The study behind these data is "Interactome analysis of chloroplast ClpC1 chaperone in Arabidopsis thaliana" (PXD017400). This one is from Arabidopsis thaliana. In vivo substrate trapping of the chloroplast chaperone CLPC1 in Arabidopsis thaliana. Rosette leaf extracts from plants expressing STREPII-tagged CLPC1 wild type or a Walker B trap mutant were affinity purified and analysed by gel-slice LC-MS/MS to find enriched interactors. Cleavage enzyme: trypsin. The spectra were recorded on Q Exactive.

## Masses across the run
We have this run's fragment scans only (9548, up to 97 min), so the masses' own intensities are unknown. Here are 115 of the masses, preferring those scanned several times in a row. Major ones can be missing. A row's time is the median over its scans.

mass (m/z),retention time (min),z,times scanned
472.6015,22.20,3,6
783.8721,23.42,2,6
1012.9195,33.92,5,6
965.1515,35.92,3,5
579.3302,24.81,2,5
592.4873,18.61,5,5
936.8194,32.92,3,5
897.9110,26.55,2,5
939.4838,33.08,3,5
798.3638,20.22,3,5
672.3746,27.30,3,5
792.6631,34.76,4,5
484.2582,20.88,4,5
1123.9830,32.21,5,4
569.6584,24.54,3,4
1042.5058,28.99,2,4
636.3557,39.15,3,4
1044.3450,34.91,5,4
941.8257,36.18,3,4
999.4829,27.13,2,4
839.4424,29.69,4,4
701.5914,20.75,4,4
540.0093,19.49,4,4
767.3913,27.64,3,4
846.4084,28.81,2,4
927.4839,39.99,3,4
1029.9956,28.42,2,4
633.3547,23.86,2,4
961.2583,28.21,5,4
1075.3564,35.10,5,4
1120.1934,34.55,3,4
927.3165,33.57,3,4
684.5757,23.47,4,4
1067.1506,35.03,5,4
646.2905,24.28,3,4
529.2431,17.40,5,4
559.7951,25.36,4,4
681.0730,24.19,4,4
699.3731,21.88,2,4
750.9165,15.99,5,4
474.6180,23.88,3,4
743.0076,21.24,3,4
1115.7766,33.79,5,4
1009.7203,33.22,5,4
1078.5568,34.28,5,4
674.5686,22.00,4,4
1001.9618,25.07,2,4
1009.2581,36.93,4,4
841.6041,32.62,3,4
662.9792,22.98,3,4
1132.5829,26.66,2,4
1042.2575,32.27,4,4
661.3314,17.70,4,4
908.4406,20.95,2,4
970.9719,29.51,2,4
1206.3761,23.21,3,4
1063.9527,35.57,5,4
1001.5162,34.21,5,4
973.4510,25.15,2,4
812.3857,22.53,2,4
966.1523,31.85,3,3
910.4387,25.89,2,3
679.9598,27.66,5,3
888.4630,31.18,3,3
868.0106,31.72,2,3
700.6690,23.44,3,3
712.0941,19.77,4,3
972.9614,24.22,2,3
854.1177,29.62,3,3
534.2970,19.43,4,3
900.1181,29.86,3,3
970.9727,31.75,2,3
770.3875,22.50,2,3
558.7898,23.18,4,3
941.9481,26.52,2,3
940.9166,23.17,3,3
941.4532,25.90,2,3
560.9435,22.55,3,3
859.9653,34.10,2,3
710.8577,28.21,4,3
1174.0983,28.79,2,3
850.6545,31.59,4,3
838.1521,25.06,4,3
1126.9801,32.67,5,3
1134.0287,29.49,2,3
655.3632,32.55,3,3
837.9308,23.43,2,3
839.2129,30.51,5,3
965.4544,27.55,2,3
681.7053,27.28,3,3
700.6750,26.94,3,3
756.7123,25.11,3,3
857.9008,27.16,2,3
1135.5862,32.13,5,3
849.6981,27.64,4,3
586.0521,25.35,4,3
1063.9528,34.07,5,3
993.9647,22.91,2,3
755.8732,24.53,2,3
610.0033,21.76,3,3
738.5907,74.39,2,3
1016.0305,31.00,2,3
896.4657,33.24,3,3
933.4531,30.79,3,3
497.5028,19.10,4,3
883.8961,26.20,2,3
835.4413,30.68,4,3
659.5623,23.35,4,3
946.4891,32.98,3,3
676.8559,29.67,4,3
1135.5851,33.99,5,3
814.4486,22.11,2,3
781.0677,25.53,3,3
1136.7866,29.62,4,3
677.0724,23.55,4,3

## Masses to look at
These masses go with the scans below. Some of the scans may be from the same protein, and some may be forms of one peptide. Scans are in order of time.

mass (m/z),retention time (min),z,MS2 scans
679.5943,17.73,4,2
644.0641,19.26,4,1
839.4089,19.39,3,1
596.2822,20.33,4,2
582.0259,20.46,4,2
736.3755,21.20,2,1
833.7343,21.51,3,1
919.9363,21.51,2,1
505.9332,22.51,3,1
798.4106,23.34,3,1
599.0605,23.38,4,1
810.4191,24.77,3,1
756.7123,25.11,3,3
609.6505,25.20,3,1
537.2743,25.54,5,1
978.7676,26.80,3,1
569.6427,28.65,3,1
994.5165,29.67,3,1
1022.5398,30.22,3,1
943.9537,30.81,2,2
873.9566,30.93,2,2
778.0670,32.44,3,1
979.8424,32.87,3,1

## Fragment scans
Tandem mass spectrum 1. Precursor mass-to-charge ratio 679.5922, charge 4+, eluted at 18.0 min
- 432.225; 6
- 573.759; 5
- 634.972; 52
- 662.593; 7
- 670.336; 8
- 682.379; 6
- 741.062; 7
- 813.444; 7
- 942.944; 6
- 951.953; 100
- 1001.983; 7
ID: AKQGETVVPGGTGGHSLEAQEHLAEGR
Assignment confidence: 60%
Protein: Em-like protein GEA1 (EM1, Q07187), if the peptide is right
Fragment assignments: y19++ 951.953 | y19+++ 634.972 | y12++ 670.336 | b8 813.444 | y19-H2O++ 942.944 | y4 432.225

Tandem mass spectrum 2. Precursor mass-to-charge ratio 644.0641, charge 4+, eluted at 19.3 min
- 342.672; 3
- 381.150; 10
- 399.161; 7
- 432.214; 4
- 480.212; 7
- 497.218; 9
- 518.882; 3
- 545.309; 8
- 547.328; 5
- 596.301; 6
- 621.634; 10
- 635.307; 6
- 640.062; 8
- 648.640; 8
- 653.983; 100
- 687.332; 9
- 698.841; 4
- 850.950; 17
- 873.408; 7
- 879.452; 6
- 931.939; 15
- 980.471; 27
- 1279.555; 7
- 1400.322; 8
ID: QGETVVPGGTGGHSLE[+57.0215]AQEHLAEGR
Assignment confidence: 15%
Alternative assignments: QGETVVPGGTGGHSLEAQE[+57.0215]HLAEGR, 15%; QGETVVPGGTGGHSLEAQEH[+57.0215]LAEGR, 5%
Protein: Em-like protein GEA1 (EM1, Q07187), if the peptide is right
Fragment assignments (first sequence): y19+++ 653.983 | y19++ 980.471 | y18++ 931.939 | y18+++ 621.634 | y5 545.309 | b18-NH3++ 873.408 | b6-H2O 596.301 | y4 432.214 | y12++ 698.841

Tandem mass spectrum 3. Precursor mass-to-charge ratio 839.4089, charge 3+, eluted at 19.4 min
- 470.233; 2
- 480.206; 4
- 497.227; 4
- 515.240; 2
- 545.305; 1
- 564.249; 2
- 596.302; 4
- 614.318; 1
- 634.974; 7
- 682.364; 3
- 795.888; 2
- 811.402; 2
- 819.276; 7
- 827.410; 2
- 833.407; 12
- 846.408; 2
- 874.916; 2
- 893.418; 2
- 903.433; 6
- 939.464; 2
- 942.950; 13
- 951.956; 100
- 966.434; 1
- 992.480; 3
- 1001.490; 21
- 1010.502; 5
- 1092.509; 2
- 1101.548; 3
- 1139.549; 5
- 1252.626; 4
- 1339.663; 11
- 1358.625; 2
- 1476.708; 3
ID: QGETVVPGGTGGHSLEAQEHLAEGR
Assignment confidence: 99%
Protein: Em-like protein GEA1 (EM1, Q07187)
Fragment assignments: y19++ 951.956 | y20++ 1001.490 | y19-H2O++ 942.950 | precursor-H2O+++ 833.407 | y12 1339.663 | y18++ 903.433 | y9 1010.502 | y10 1139.549 | y11 1252.626 | b5-H2O 497.227 | b6-H2O 596.302 | y22++ 1101.548 | y6 682.364 | y13 1476.708 | y9-H2O 992.480 | y8++ 470.233 | y17++ 874.916 | b5 515.240 | y7 811.402 | y8 939.464 | y15++ 795.888 | y16++ 846.408 | y5 545.305 | b6 614.318

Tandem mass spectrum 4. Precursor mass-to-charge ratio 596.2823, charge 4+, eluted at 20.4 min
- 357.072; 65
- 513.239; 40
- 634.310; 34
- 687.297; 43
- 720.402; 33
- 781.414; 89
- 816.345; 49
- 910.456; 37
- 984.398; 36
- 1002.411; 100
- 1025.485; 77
ID: SGGERAEEEGIEIDESK[+57.0215]FTNK
Assignment confidence: 30%
Protein: Em-like protein GEA1 (EM1, Q07187), if the peptide is right
Fragment assignments: b10 1002.411 | y6 781.414 | y8 1025.485 | b8 816.345 | b7 687.297 | y8++ 513.239 | y7 910.456 | b10-H2O 984.398 | y10++ 634.310

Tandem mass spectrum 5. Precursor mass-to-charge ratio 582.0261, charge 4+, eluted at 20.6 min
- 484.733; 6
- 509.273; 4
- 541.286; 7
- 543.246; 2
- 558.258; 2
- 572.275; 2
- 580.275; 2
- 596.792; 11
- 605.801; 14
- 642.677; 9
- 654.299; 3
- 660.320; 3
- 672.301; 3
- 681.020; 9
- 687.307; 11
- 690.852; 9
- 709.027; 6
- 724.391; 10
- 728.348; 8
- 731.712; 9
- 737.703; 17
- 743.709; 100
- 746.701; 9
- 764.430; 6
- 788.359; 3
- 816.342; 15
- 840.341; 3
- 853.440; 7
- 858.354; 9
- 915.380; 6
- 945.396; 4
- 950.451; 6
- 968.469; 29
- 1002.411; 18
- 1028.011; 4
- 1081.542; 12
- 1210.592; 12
ID: SGGERAEEEGIEIDESKFTNK
Assignment confidence: 99%
Protein: Em-like protein GEA1 (EM1, Q07187)
Fragment assignments: y8 968.469 | b10 1002.411 | b8 816.342 | y10++ 605.801 | y9 1081.542 | y10 1210.592 | y10-H2O++ 596.792 | b7 687.307 | y6 724.391 | y20+++ 746.701 | y12++ 690.852 | y9++ 541.286 | y7 853.440 | y8++ 484.733 | y8-H2O 950.451 | b9 945.396 | y4 509.273 | b6 558.258

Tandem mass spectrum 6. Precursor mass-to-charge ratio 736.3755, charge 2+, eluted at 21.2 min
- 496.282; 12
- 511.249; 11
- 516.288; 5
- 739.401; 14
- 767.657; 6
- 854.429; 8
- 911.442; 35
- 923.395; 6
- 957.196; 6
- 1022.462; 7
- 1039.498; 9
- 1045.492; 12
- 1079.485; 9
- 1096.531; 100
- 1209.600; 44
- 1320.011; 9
ID: VYIGQGDSGVSYVK
Assignment confidence: 99%
Protein: Jacalin-related lectin 36 (JAL36, Q9LIF8)
Fragment assignments: y11 1096.531 | y12 1209.600 | y9 911.442 | y7 739.401 | y4 496.282 | b11-H2O 1045.492 | y10-H2O++ 511.249 | y10 1039.498 | y11-NH3 1079.485 | y8 854.429 | y10-NH3 1022.462

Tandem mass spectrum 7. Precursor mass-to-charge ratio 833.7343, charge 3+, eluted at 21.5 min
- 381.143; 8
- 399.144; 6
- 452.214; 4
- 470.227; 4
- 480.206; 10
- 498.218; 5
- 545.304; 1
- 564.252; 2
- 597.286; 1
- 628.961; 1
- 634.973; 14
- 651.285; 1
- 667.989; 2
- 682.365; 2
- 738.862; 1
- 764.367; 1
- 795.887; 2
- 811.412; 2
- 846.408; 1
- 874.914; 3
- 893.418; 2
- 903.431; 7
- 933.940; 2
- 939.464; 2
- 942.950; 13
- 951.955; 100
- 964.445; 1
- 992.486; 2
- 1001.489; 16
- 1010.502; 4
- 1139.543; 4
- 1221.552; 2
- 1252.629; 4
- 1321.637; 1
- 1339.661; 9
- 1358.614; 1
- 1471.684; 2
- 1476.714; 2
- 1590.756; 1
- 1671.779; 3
Relative to scan 3, the neutral mass is about 17.02 Da lighter. Shared peaks include that scan's y12, y13, y15++, y16++, y17++, y18++, y19++ and y20++. Moved by the same mass: scan 3's b5 to 498.218, b6 to 597.286.
ID: [-17.0265]-QGETVVPGGTGGHSLEAQEHLAEGR
Assignment confidence: 99%
Protein: Em-like protein GEA1 (EM1, Q07187)
Fragment assignments: y19++ 951.955 | y20++ 1001.489 | y19-H2O++ 942.950 | b5-H2O 480.206 | y12 1339.661 | b4-H2O 381.143 | y18++ 903.431 | b5 498.218 | y9 1010.502 | y10 1139.543 | y11 1252.629 | a5 470.227 | y17++ 874.914 | y6 682.365 | y15++ 795.887 | y9-H2O 992.486 | y13 1476.714 | b16-H2O 1471.684 | y8 939.464 | y7 811.412 | y13++ 738.862 | y5 545.304 | y15 1590.756 | b6 597.286 | y16++ 846.408 | y12-H2O 1321.637

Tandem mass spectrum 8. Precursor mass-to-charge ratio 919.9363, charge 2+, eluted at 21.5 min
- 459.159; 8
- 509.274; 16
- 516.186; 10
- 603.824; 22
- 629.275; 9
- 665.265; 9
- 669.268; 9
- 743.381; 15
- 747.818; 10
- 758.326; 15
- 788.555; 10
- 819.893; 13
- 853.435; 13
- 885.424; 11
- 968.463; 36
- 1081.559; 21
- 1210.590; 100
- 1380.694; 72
Compared with scan 5, this peptide measures about 486.22 Da lighter. Recurring here: that scan's y4, y7, y8, y9 and y10. Moved by the same mass: scan 5's b10 to 516.186 (b5 here).
ID: AEEEGIEIDESKFTNK
Assignment confidence: 99%
Protein: Em-like protein GEA1 (EM1, Q07187)
Fragment assignments: y10 1210.590 | y12 1380.694 | y8 968.463 | y9 1081.559 | y4 509.274 | b7 758.326 | y7 853.435 | y14++ 819.893 | b5 516.186 | b6 629.275

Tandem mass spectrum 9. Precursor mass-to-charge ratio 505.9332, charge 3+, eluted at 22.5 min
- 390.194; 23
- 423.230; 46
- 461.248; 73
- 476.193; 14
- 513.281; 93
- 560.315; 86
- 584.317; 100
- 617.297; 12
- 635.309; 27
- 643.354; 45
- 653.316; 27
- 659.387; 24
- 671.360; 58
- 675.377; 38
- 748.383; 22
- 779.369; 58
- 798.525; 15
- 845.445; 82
ID: RLENASPLEIMDK
Assignment confidence: 90%
Protein: 5'-adenylylsulfate reductase 3, chloroplastic (APR3, P92980)
Fragment assignments: b5 584.317 | b4 513.281 | y7 845.445 | b6 671.360 | y7++ 423.230 | a6 643.354 | y5 635.309 | y6 748.383 | y5-H2O 617.297

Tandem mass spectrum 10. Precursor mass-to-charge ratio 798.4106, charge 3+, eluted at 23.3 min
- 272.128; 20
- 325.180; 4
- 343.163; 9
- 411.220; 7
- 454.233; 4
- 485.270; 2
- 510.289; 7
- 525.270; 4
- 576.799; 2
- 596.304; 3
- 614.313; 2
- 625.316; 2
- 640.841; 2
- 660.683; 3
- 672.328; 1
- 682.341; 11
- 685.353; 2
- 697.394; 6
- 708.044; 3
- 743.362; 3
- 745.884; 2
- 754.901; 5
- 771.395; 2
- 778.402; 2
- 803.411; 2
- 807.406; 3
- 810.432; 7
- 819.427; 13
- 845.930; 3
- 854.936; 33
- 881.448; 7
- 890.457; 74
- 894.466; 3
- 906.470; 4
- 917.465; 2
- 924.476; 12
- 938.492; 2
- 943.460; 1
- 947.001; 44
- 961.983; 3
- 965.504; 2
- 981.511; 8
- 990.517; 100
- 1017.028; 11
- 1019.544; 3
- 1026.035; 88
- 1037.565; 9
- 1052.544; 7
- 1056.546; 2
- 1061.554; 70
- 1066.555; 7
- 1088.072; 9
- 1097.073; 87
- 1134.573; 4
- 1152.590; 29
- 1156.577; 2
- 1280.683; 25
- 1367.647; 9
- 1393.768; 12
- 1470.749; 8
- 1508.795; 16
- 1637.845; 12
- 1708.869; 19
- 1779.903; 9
ID: AEAAASLAAEDLKDINKGDVTYK
Assignment confidence: 99%
Protein: Late embryogenesis abundant protein At3g53040 (At3g53040, Q9LF88)
Fragment assignments: y18++ 990.517 | y19++ 1026.035 | y21++ 1097.073 | y16++ 890.457 | y20++ 1061.554 | y17++ 947.001 | y15++ 854.936 | y10 1152.590 | y11 1280.683 | b3 272.128 | y15 1708.869 | y13 1508.795 | y14++ 819.427 | y12 1393.768 | y14 1637.845 | y8 924.476 | y19-H2O++ 1017.028 | y6 682.341 | y16 1779.903 | y9 1037.565 | y21-H2O++ 1088.072 | b4 343.163 | y18-H2O++ 981.511 | y16-H2O++ 881.448 | y7 810.432 | y3 411.220 | y4 510.289 | y20-H2O++ 1052.544 | y12++ 697.394 | y13++ 754.901 | y8-H2O 906.470 | y10-H2O 1134.573 | y8-NH3++ 454.233 | b7-H2O 596.304 | y15-H2O++ 845.930 | y9-H2O 1019.544 | y11++ 640.841 | b7 614.313 | y13-H2O++ 745.884 | y10++ 576.799 | y5 625.316 | b8 685.353 | y17-NH3++ 938.492
Probable co-eluting peptide: VEDGETADTFIVSGR (2+, m/z 798.38): y8 894.466 | y9 965.504 | y10 1066.555 | y13 1367.647

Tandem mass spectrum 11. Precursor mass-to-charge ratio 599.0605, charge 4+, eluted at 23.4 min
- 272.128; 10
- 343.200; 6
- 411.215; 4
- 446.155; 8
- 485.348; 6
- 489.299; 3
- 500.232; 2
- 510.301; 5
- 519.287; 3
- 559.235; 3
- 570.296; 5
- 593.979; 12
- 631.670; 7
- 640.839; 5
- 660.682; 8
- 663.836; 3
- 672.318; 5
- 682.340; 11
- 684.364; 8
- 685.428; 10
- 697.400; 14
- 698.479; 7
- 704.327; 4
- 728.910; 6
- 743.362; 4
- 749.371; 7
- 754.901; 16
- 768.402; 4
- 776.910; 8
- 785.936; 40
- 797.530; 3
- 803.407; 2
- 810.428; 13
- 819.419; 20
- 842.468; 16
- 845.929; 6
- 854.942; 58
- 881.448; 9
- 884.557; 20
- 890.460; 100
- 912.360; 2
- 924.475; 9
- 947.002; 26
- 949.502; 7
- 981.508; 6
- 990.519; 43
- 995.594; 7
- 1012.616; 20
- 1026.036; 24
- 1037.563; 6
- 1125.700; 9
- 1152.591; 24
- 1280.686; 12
Same neutral mass as scan 10, at another charge and at about the same time. Recurring here: scan 10's y11, y13++, y14++, y15++, y16++, y17++, y18++ and y19++.
ID: AEAAASLAAEDLKDINKGDVTYK
Assignment confidence: 99%
Protein: Late embryogenesis abundant protein At3g53040 (At3g53040, Q9LF88)
Fragment assignments: y16++ 890.460 | y15++ 854.942 | y18++ 990.519 | y17++ 947.002 | y10 1152.591 | y19++ 1026.036 | y14++ 819.419 | y13++ 754.901 | y11 1280.686 | y16+++ 593.979 | y6 682.340 | y8 924.475 | y16-H2O++ 881.448 | y19+++ 684.364 | y18+++ 660.682 | y17+++ 631.670 | y18-H2O++ 981.508 | y9 1037.563 | y15-H2O++ 845.929 | int. AASL 343.200 | y15+++ 570.296 | y9++ 519.287
Probable co-eluting peptide: IINSDEIQSVVNPIKK (3+, m/z 599.68): y4 485.348 | b6 672.318 | y7 797.530 | y8 884.557 | y9 1012.616 | y10 1125.700

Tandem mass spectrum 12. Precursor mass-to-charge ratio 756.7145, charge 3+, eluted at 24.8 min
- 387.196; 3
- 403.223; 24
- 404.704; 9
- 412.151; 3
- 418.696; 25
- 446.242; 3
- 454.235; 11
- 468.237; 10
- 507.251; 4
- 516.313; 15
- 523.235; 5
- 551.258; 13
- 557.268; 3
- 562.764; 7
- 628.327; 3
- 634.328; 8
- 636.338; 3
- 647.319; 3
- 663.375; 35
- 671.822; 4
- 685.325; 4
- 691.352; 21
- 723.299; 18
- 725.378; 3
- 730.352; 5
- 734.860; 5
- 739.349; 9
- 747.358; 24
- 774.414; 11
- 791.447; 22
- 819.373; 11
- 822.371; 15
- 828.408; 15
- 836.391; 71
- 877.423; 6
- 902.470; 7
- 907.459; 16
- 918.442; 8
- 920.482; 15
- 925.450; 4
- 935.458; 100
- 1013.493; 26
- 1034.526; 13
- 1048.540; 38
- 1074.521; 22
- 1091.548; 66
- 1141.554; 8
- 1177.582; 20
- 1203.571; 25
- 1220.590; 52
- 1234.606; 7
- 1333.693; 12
ID: LHHLHHC[+57.0215]RENQC[+57.0215]TSVLVK
Assignment confidence: 55%
Protein: hypothetical protein (AT9943_LOCUS14510, A0A7G2EU65), if the peptide is right
Fragment assignments: b7 935.458 | b8 1091.548 | b9 1220.590 | y9 1048.540 | b9-NH3 1203.571 | y12++ 747.358 | b8-NH3 1074.521 | y10 1177.582 | y11 1333.693

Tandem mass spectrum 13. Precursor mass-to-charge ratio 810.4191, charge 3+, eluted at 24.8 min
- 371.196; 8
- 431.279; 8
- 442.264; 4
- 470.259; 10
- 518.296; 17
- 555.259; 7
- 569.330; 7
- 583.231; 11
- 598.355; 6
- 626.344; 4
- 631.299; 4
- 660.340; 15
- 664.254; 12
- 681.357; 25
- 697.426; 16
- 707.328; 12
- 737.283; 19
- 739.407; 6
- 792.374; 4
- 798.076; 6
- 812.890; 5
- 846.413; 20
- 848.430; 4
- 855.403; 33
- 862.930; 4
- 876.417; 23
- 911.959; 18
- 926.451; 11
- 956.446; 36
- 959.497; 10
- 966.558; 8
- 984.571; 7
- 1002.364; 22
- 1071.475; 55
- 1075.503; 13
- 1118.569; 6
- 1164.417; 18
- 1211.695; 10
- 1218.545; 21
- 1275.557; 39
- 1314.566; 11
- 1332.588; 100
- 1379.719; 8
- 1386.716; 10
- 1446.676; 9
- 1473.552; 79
ID: VKPTTAVVTSLGGFDTC[+71.0371]YSGQVK
Assignment confidence: 90%
Protein: Eukaryotic aspartyl protease family protein (MOJ9.20, F4K5B9)
Fragment assignments: y12 1332.588 | y9 1071.475 | y11 1275.557 | y8 956.446 | y7 855.403 | y6 681.357 | y10 1218.545 | y5 518.296 | b7 697.426 | y12-H2O 1314.566 | b13 1211.695 | int. PTTAV 470.259 | b10-H2O 966.558 | b10 984.571 | b12-NH3++ 569.330 | b6 598.355

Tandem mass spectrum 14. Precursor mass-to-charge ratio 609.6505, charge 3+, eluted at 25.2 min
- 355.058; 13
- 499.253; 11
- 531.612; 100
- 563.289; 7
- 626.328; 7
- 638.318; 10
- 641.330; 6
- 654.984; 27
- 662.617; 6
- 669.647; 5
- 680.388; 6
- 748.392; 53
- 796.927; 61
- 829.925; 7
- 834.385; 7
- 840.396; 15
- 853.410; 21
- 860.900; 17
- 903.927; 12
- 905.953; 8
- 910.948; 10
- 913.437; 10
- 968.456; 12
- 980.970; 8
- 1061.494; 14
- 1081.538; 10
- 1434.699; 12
ID: FSPPFGLEGSQKYELK
Assignment confidence: 90%
Protein: Jacalin-related lectin 36 (JAL36, Q9LIF8)
Fragment assignments: y14+++ 531.612 | y14++ 796.927 | y13++ 748.392 | b12++ 638.318 | y9 1081.538 | y11++ 626.328 | y5 680.388 | int. PPFGLE 641.330

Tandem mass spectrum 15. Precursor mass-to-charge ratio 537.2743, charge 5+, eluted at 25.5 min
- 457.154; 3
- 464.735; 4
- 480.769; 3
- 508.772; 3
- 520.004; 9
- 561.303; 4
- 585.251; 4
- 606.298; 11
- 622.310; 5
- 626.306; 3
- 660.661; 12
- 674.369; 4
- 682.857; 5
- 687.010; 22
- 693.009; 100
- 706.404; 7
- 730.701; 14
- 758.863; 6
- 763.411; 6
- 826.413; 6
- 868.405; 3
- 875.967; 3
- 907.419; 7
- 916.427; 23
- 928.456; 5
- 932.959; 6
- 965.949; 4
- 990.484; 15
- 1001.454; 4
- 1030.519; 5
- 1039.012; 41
ID: LFMTLPDDEKKLWHTHEWEVK
Assignment confidence: 90%
Protein: Oil body-associated protein 1A (OBAP1A, Q9ZVY7)
Fragment assignments: y16+++ 693.009 | y16++ 1039.012 | y15++ 990.484 | y17+++ 730.701 | y15+++ 660.661 | y14++ 932.959 | y14+++ 622.310 | y7 928.456 | y7++ 464.735 | int. PDDEK 585.251 | y4 561.303 | y9++ 626.306 | int. PDDE 457.154

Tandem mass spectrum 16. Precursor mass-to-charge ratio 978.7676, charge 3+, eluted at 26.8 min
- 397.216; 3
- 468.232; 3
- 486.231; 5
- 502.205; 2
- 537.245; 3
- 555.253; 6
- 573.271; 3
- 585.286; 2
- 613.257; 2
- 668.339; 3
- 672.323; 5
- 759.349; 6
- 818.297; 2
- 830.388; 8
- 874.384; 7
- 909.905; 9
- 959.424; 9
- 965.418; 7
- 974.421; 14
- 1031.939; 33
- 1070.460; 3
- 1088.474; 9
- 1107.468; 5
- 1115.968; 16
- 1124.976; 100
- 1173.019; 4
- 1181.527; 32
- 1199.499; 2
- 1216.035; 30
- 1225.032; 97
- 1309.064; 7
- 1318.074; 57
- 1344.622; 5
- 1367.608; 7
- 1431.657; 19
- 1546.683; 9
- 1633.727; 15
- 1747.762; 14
ID: EAVWSIWDEANSDSKQEEASSTSYSK
Assignment confidence: 99%
Protein: Chaperone protein ClpD, chloroplastic (CLPD, P42762)
Fragment assignments: y20++ 1124.976 | y22++ 1225.032 | y23++ 1318.074 | y19++ 1031.939 | y21++ 1181.527 | y22-H2O++ 1216.035 | y13 1431.657 | y20-H2O++ 1115.968 | y15 1633.727 | y16 1747.762 | y18++ 974.421 | y14 1546.683 | y10 1088.474 | y9 959.424 | y17++ 909.905 | y8 830.388 | y23-H2O++ 1309.064 | y18-H2O++ 965.418 | y16++ 874.384 | y24++ 1367.608 | y7 759.349 | b5-H2O 555.253 | b4 486.231 | y6 672.323 | y12 1344.622 | y21-NH3++ 1173.019 | b6-H2O 668.339 | b4-H2O 468.232 | b5 573.271 | y10-H2O 1070.460 | y11-NH3 1199.499 | y5 585.286

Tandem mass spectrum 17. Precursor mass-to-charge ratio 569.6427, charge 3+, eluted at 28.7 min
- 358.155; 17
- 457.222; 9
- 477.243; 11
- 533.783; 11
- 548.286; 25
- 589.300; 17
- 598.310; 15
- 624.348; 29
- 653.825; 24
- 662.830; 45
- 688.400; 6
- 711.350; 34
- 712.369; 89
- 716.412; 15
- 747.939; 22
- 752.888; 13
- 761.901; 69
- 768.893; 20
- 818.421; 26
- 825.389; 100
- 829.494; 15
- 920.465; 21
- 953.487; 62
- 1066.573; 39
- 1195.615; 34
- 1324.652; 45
ID: ALVVEELKNYFRPE
Assignment confidence: 99%
Protein: Chaperone protein ClpD, chloroplastic (CLPD, P42762)
Fragment assignments: y6 825.389 | y11++ 712.369 | y12++ 761.901 | y7 953.487 | y10 1324.652 | y10++ 662.830 | y8 1066.573 | y5 711.350 | y9 1195.615 | y4 548.286 | y10-H2O++ 653.825 | y9-H2O++ 589.300 | y9++ 598.310 | y12-H2O++ 752.888 | y8++ 533.783 | y7++ 477.243

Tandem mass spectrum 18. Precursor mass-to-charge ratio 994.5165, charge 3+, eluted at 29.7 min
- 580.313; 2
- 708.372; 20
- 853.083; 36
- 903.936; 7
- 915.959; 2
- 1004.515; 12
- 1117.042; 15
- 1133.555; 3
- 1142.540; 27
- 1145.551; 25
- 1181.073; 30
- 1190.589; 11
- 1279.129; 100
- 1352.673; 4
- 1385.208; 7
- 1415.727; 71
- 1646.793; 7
ID: TIPIPVAGPESIEFDPKGEGPYAAVVDGR
Assignment confidence: 90%
Protein: Protein STRICTOSIDINE SYNTHASE-LIKE 9 (SSL9, Q9M1J6)
Fragment assignments: y25++ 1279.129 | y14 1415.727 | y23++ 1181.073 | y22++ 1145.551 | y14++ 708.372 | y21++ 1117.042 | y10 1004.515 | y12 1190.589 | y17++ 903.936 | y11 1133.555

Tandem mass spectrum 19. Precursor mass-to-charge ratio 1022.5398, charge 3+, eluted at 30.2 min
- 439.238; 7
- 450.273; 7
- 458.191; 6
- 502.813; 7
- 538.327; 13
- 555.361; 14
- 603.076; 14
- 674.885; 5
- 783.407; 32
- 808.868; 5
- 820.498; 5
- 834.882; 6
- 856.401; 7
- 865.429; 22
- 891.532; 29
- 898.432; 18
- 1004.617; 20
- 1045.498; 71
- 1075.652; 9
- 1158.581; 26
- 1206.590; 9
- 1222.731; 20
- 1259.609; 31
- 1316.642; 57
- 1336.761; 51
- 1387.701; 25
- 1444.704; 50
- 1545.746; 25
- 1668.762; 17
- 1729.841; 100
ID: KVVDLPPAAIAFNPSTGAGTIFDSGTVYTR
Assignment confidence: 99%
Protein: Eukaryotic aspartyl protease family protein (MOJ9.20, F4K5B9)
Fragment assignments: y17 1729.841 | y9 1045.498 | y12 1316.642 | b13 1336.761 | y14 1444.704 | y7 783.407 | y11 1259.609 | b9 891.532 | y10 1158.581 | y15 1545.746 | y13 1387.701 | y17++ 865.429 | b12 1222.731 | b10 1004.617 | y8 898.432 | b5 555.361 | b11++ 538.327 | b11 1075.652 | y17-H2O++ 856.401 | int. PPAAI 450.273 | y3 439.238 | b10++ 502.813 | b8 820.498

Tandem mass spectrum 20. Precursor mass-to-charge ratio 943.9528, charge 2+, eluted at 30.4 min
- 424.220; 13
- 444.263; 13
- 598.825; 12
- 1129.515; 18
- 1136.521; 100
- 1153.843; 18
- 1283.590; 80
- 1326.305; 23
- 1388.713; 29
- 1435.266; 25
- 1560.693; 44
ID: ALAANYFGSEESMLRLD
Assignment confidence: 60%
Protein: Chaperone protein ClpD, chloroplastic (CLPD, P42762), if the peptide is right
Fragment assignments: y10 1136.521 | y11 1283.590 | y13 1560.693 | b5-NH3 424.220

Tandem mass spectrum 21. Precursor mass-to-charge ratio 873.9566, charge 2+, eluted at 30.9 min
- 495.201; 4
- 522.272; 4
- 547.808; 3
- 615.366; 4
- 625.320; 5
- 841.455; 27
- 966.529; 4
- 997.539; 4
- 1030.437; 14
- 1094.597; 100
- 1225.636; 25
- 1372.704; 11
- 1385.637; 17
ID: GGFLFMPGVPEAIQRQ
Assignment confidence: 90%
Protein: Oil body-associated protein 1A (OBAP1A, Q9ZVY7)
Fragment assignments: y10 1094.597 | y7 841.455 | y11 1225.636 | y12 1372.704 | y9 997.539 | b5 522.272 | y10++ 547.808

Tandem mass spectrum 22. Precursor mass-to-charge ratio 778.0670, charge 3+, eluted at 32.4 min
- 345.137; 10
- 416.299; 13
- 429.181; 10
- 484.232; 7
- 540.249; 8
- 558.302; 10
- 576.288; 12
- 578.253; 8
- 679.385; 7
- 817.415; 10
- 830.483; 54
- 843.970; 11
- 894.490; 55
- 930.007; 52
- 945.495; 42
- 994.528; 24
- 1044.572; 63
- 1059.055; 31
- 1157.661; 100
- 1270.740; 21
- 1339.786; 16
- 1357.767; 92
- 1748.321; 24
ID: TNEEATETVSILVDGLEDRIK
Assignment confidence: 99%
Protein: UPF0496 protein At3g28270 (At3g28270, Q9LHD9)
Fragment assignments: y10 1157.661 | y12 1357.767 | y9 1044.572 | y16++ 894.490 | y7 830.483 | y17++ 930.007 | y8 945.495 | y19++ 1059.055 | y18++ 994.528 | y11 1270.740 | y3 416.299 | y15++ 843.970 | b3 345.137 | y12++ 679.385

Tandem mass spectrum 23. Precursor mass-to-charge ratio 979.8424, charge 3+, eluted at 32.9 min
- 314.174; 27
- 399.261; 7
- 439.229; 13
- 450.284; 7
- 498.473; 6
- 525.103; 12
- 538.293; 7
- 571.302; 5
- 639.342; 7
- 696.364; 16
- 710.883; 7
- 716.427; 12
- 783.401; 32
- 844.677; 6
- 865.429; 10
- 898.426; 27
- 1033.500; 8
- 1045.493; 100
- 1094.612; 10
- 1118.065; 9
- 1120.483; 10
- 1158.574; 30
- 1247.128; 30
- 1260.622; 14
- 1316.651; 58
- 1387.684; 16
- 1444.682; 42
Against scan 19, this peptide measures about 128.09 Da lighter. Recurring here: that scan's y7, y8, y9, y10, y12, y13, y14 and y17++.
ID: VVDLPPAAIAFNPSTGAGTIFDSGTVYTR
Assignment confidence: 99%
Protein: Eukaryotic aspartyl protease family protein (MOJ9.20, F4K5B9)
Fragment assignments: y9 1045.493 | y12 1316.651 | y14 1444.682 | y7 783.401 | y10 1158.574 | y25-H2O++ 1247.128 | y8 898.426 | b3 314.174 | y13 1387.684 | y6 696.364 | y3 439.229 | b11 1094.612 | y17++ 865.429 | y5 639.342 | y4 538.293

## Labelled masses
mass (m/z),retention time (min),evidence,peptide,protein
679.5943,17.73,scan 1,AKQGETVVPGGTGGHSLEAQEHLAEGR (uncertain),"EM1, if the peptide is right"
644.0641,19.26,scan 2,QGETVVPGGTGGHSLE[+57.0215]AQEHLAEGR (only a guess),"EM1, if the peptide is right"
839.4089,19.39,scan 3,QGETVVPGGTGGHSLEAQEHLAEGR,EM1
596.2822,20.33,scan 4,SGGERAEEEGIEIDESK[+57.0215]FTNK (only a guess),"EM1, if the peptide is right"
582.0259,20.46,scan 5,SGGERAEEEGIEIDESKFTNK,EM1
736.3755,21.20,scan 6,VYIGQGDSGVSYVK,JAL36
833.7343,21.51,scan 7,[-17.0265]-QGETVVPGGTGGHSLEAQEHLAEGR,EM1
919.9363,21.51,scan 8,AEEEGIEIDESKFTNK,EM1
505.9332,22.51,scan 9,RLENASPLEIMDK,APR3
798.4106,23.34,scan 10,AEAAASLAAEDLKDINKGDVTYK,At3g53040
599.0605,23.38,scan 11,AEAAASLAAEDLKDINKGDVTYK,At3g53040
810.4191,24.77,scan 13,VKPTTAVVTSLGGFDTC[+71.0371]YSGQVK,MOJ9.20
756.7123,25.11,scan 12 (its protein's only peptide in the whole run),LHHLHHC[+57.0215]RENQC[+57.0215]TSVLVK (uncertain),"hypothetical protein (A0A7G2EU65), if the peptide is right (rests on one peptide)"
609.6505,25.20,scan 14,FSPPFGLEGSQKYELK,JAL36
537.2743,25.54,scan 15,LFMTLPDDEKKLWHTHEWEVK,OBAP1A
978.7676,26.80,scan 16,EAVWSIWDEANSDSKQEEASSTSYSK,CLPD
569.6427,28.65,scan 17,ALVVEELKNYFRPE,CLPD
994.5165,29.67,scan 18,TIPIPVAGPESIEFDPKGEGPYAAVVDGR,SSL9
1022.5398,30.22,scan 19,KVVDLPPAAIAFNPSTGAGTIFDSGTVYTR,MOJ9.20
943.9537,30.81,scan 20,ALAANYFGSEESMLRLD (uncertain),"CLPD, if the peptide is right"
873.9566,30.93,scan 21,GGFLFMPGVPEAIQRQ,OBAP1A
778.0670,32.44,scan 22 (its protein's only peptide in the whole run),TNEEATETVSILVDGLEDRIK,At3g28270 (rests on one peptide)
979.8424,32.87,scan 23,VVDLPPAAIAFNPSTGAGTIFDSGTVYTR,MOJ9.20

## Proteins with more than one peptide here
- Scans 3, 5, 7 and 8: 3 peptides of Em-like protein GEA1 (EM1, Q07187). These scans cover residues 17-41 and 132-152 of its 152 residues. Scans 1, 2 and 4 may belong here too.
- Scans 6 and 14: 2 peptides of Jacalin-related lectin 36 (JAL36, Q9LIF8). These scans cover residues 246-261 and 338-351 of its 460 residues.
- Scans 13, 19 and 23: 3 peptides of Eukaryotic aspartyl protease family protein (MOJ9.20, F4K5B9). These scans cover residues 312-341 and 358-380 of its 455 residues.
- Scans 15 and 21: 2 peptides of Oil body-associated protein 1A (OBAP1A, Q9ZVY7). These scans cover residues 100-136 of its 241 residues.
- Scans 16 and 17: 2 peptides of Chaperone protein ClpD, chloroplastic (CLPD, P42762). These scans cover residues 137-162 and 810-823 of its 945 residues. Scan 20 may belong here too.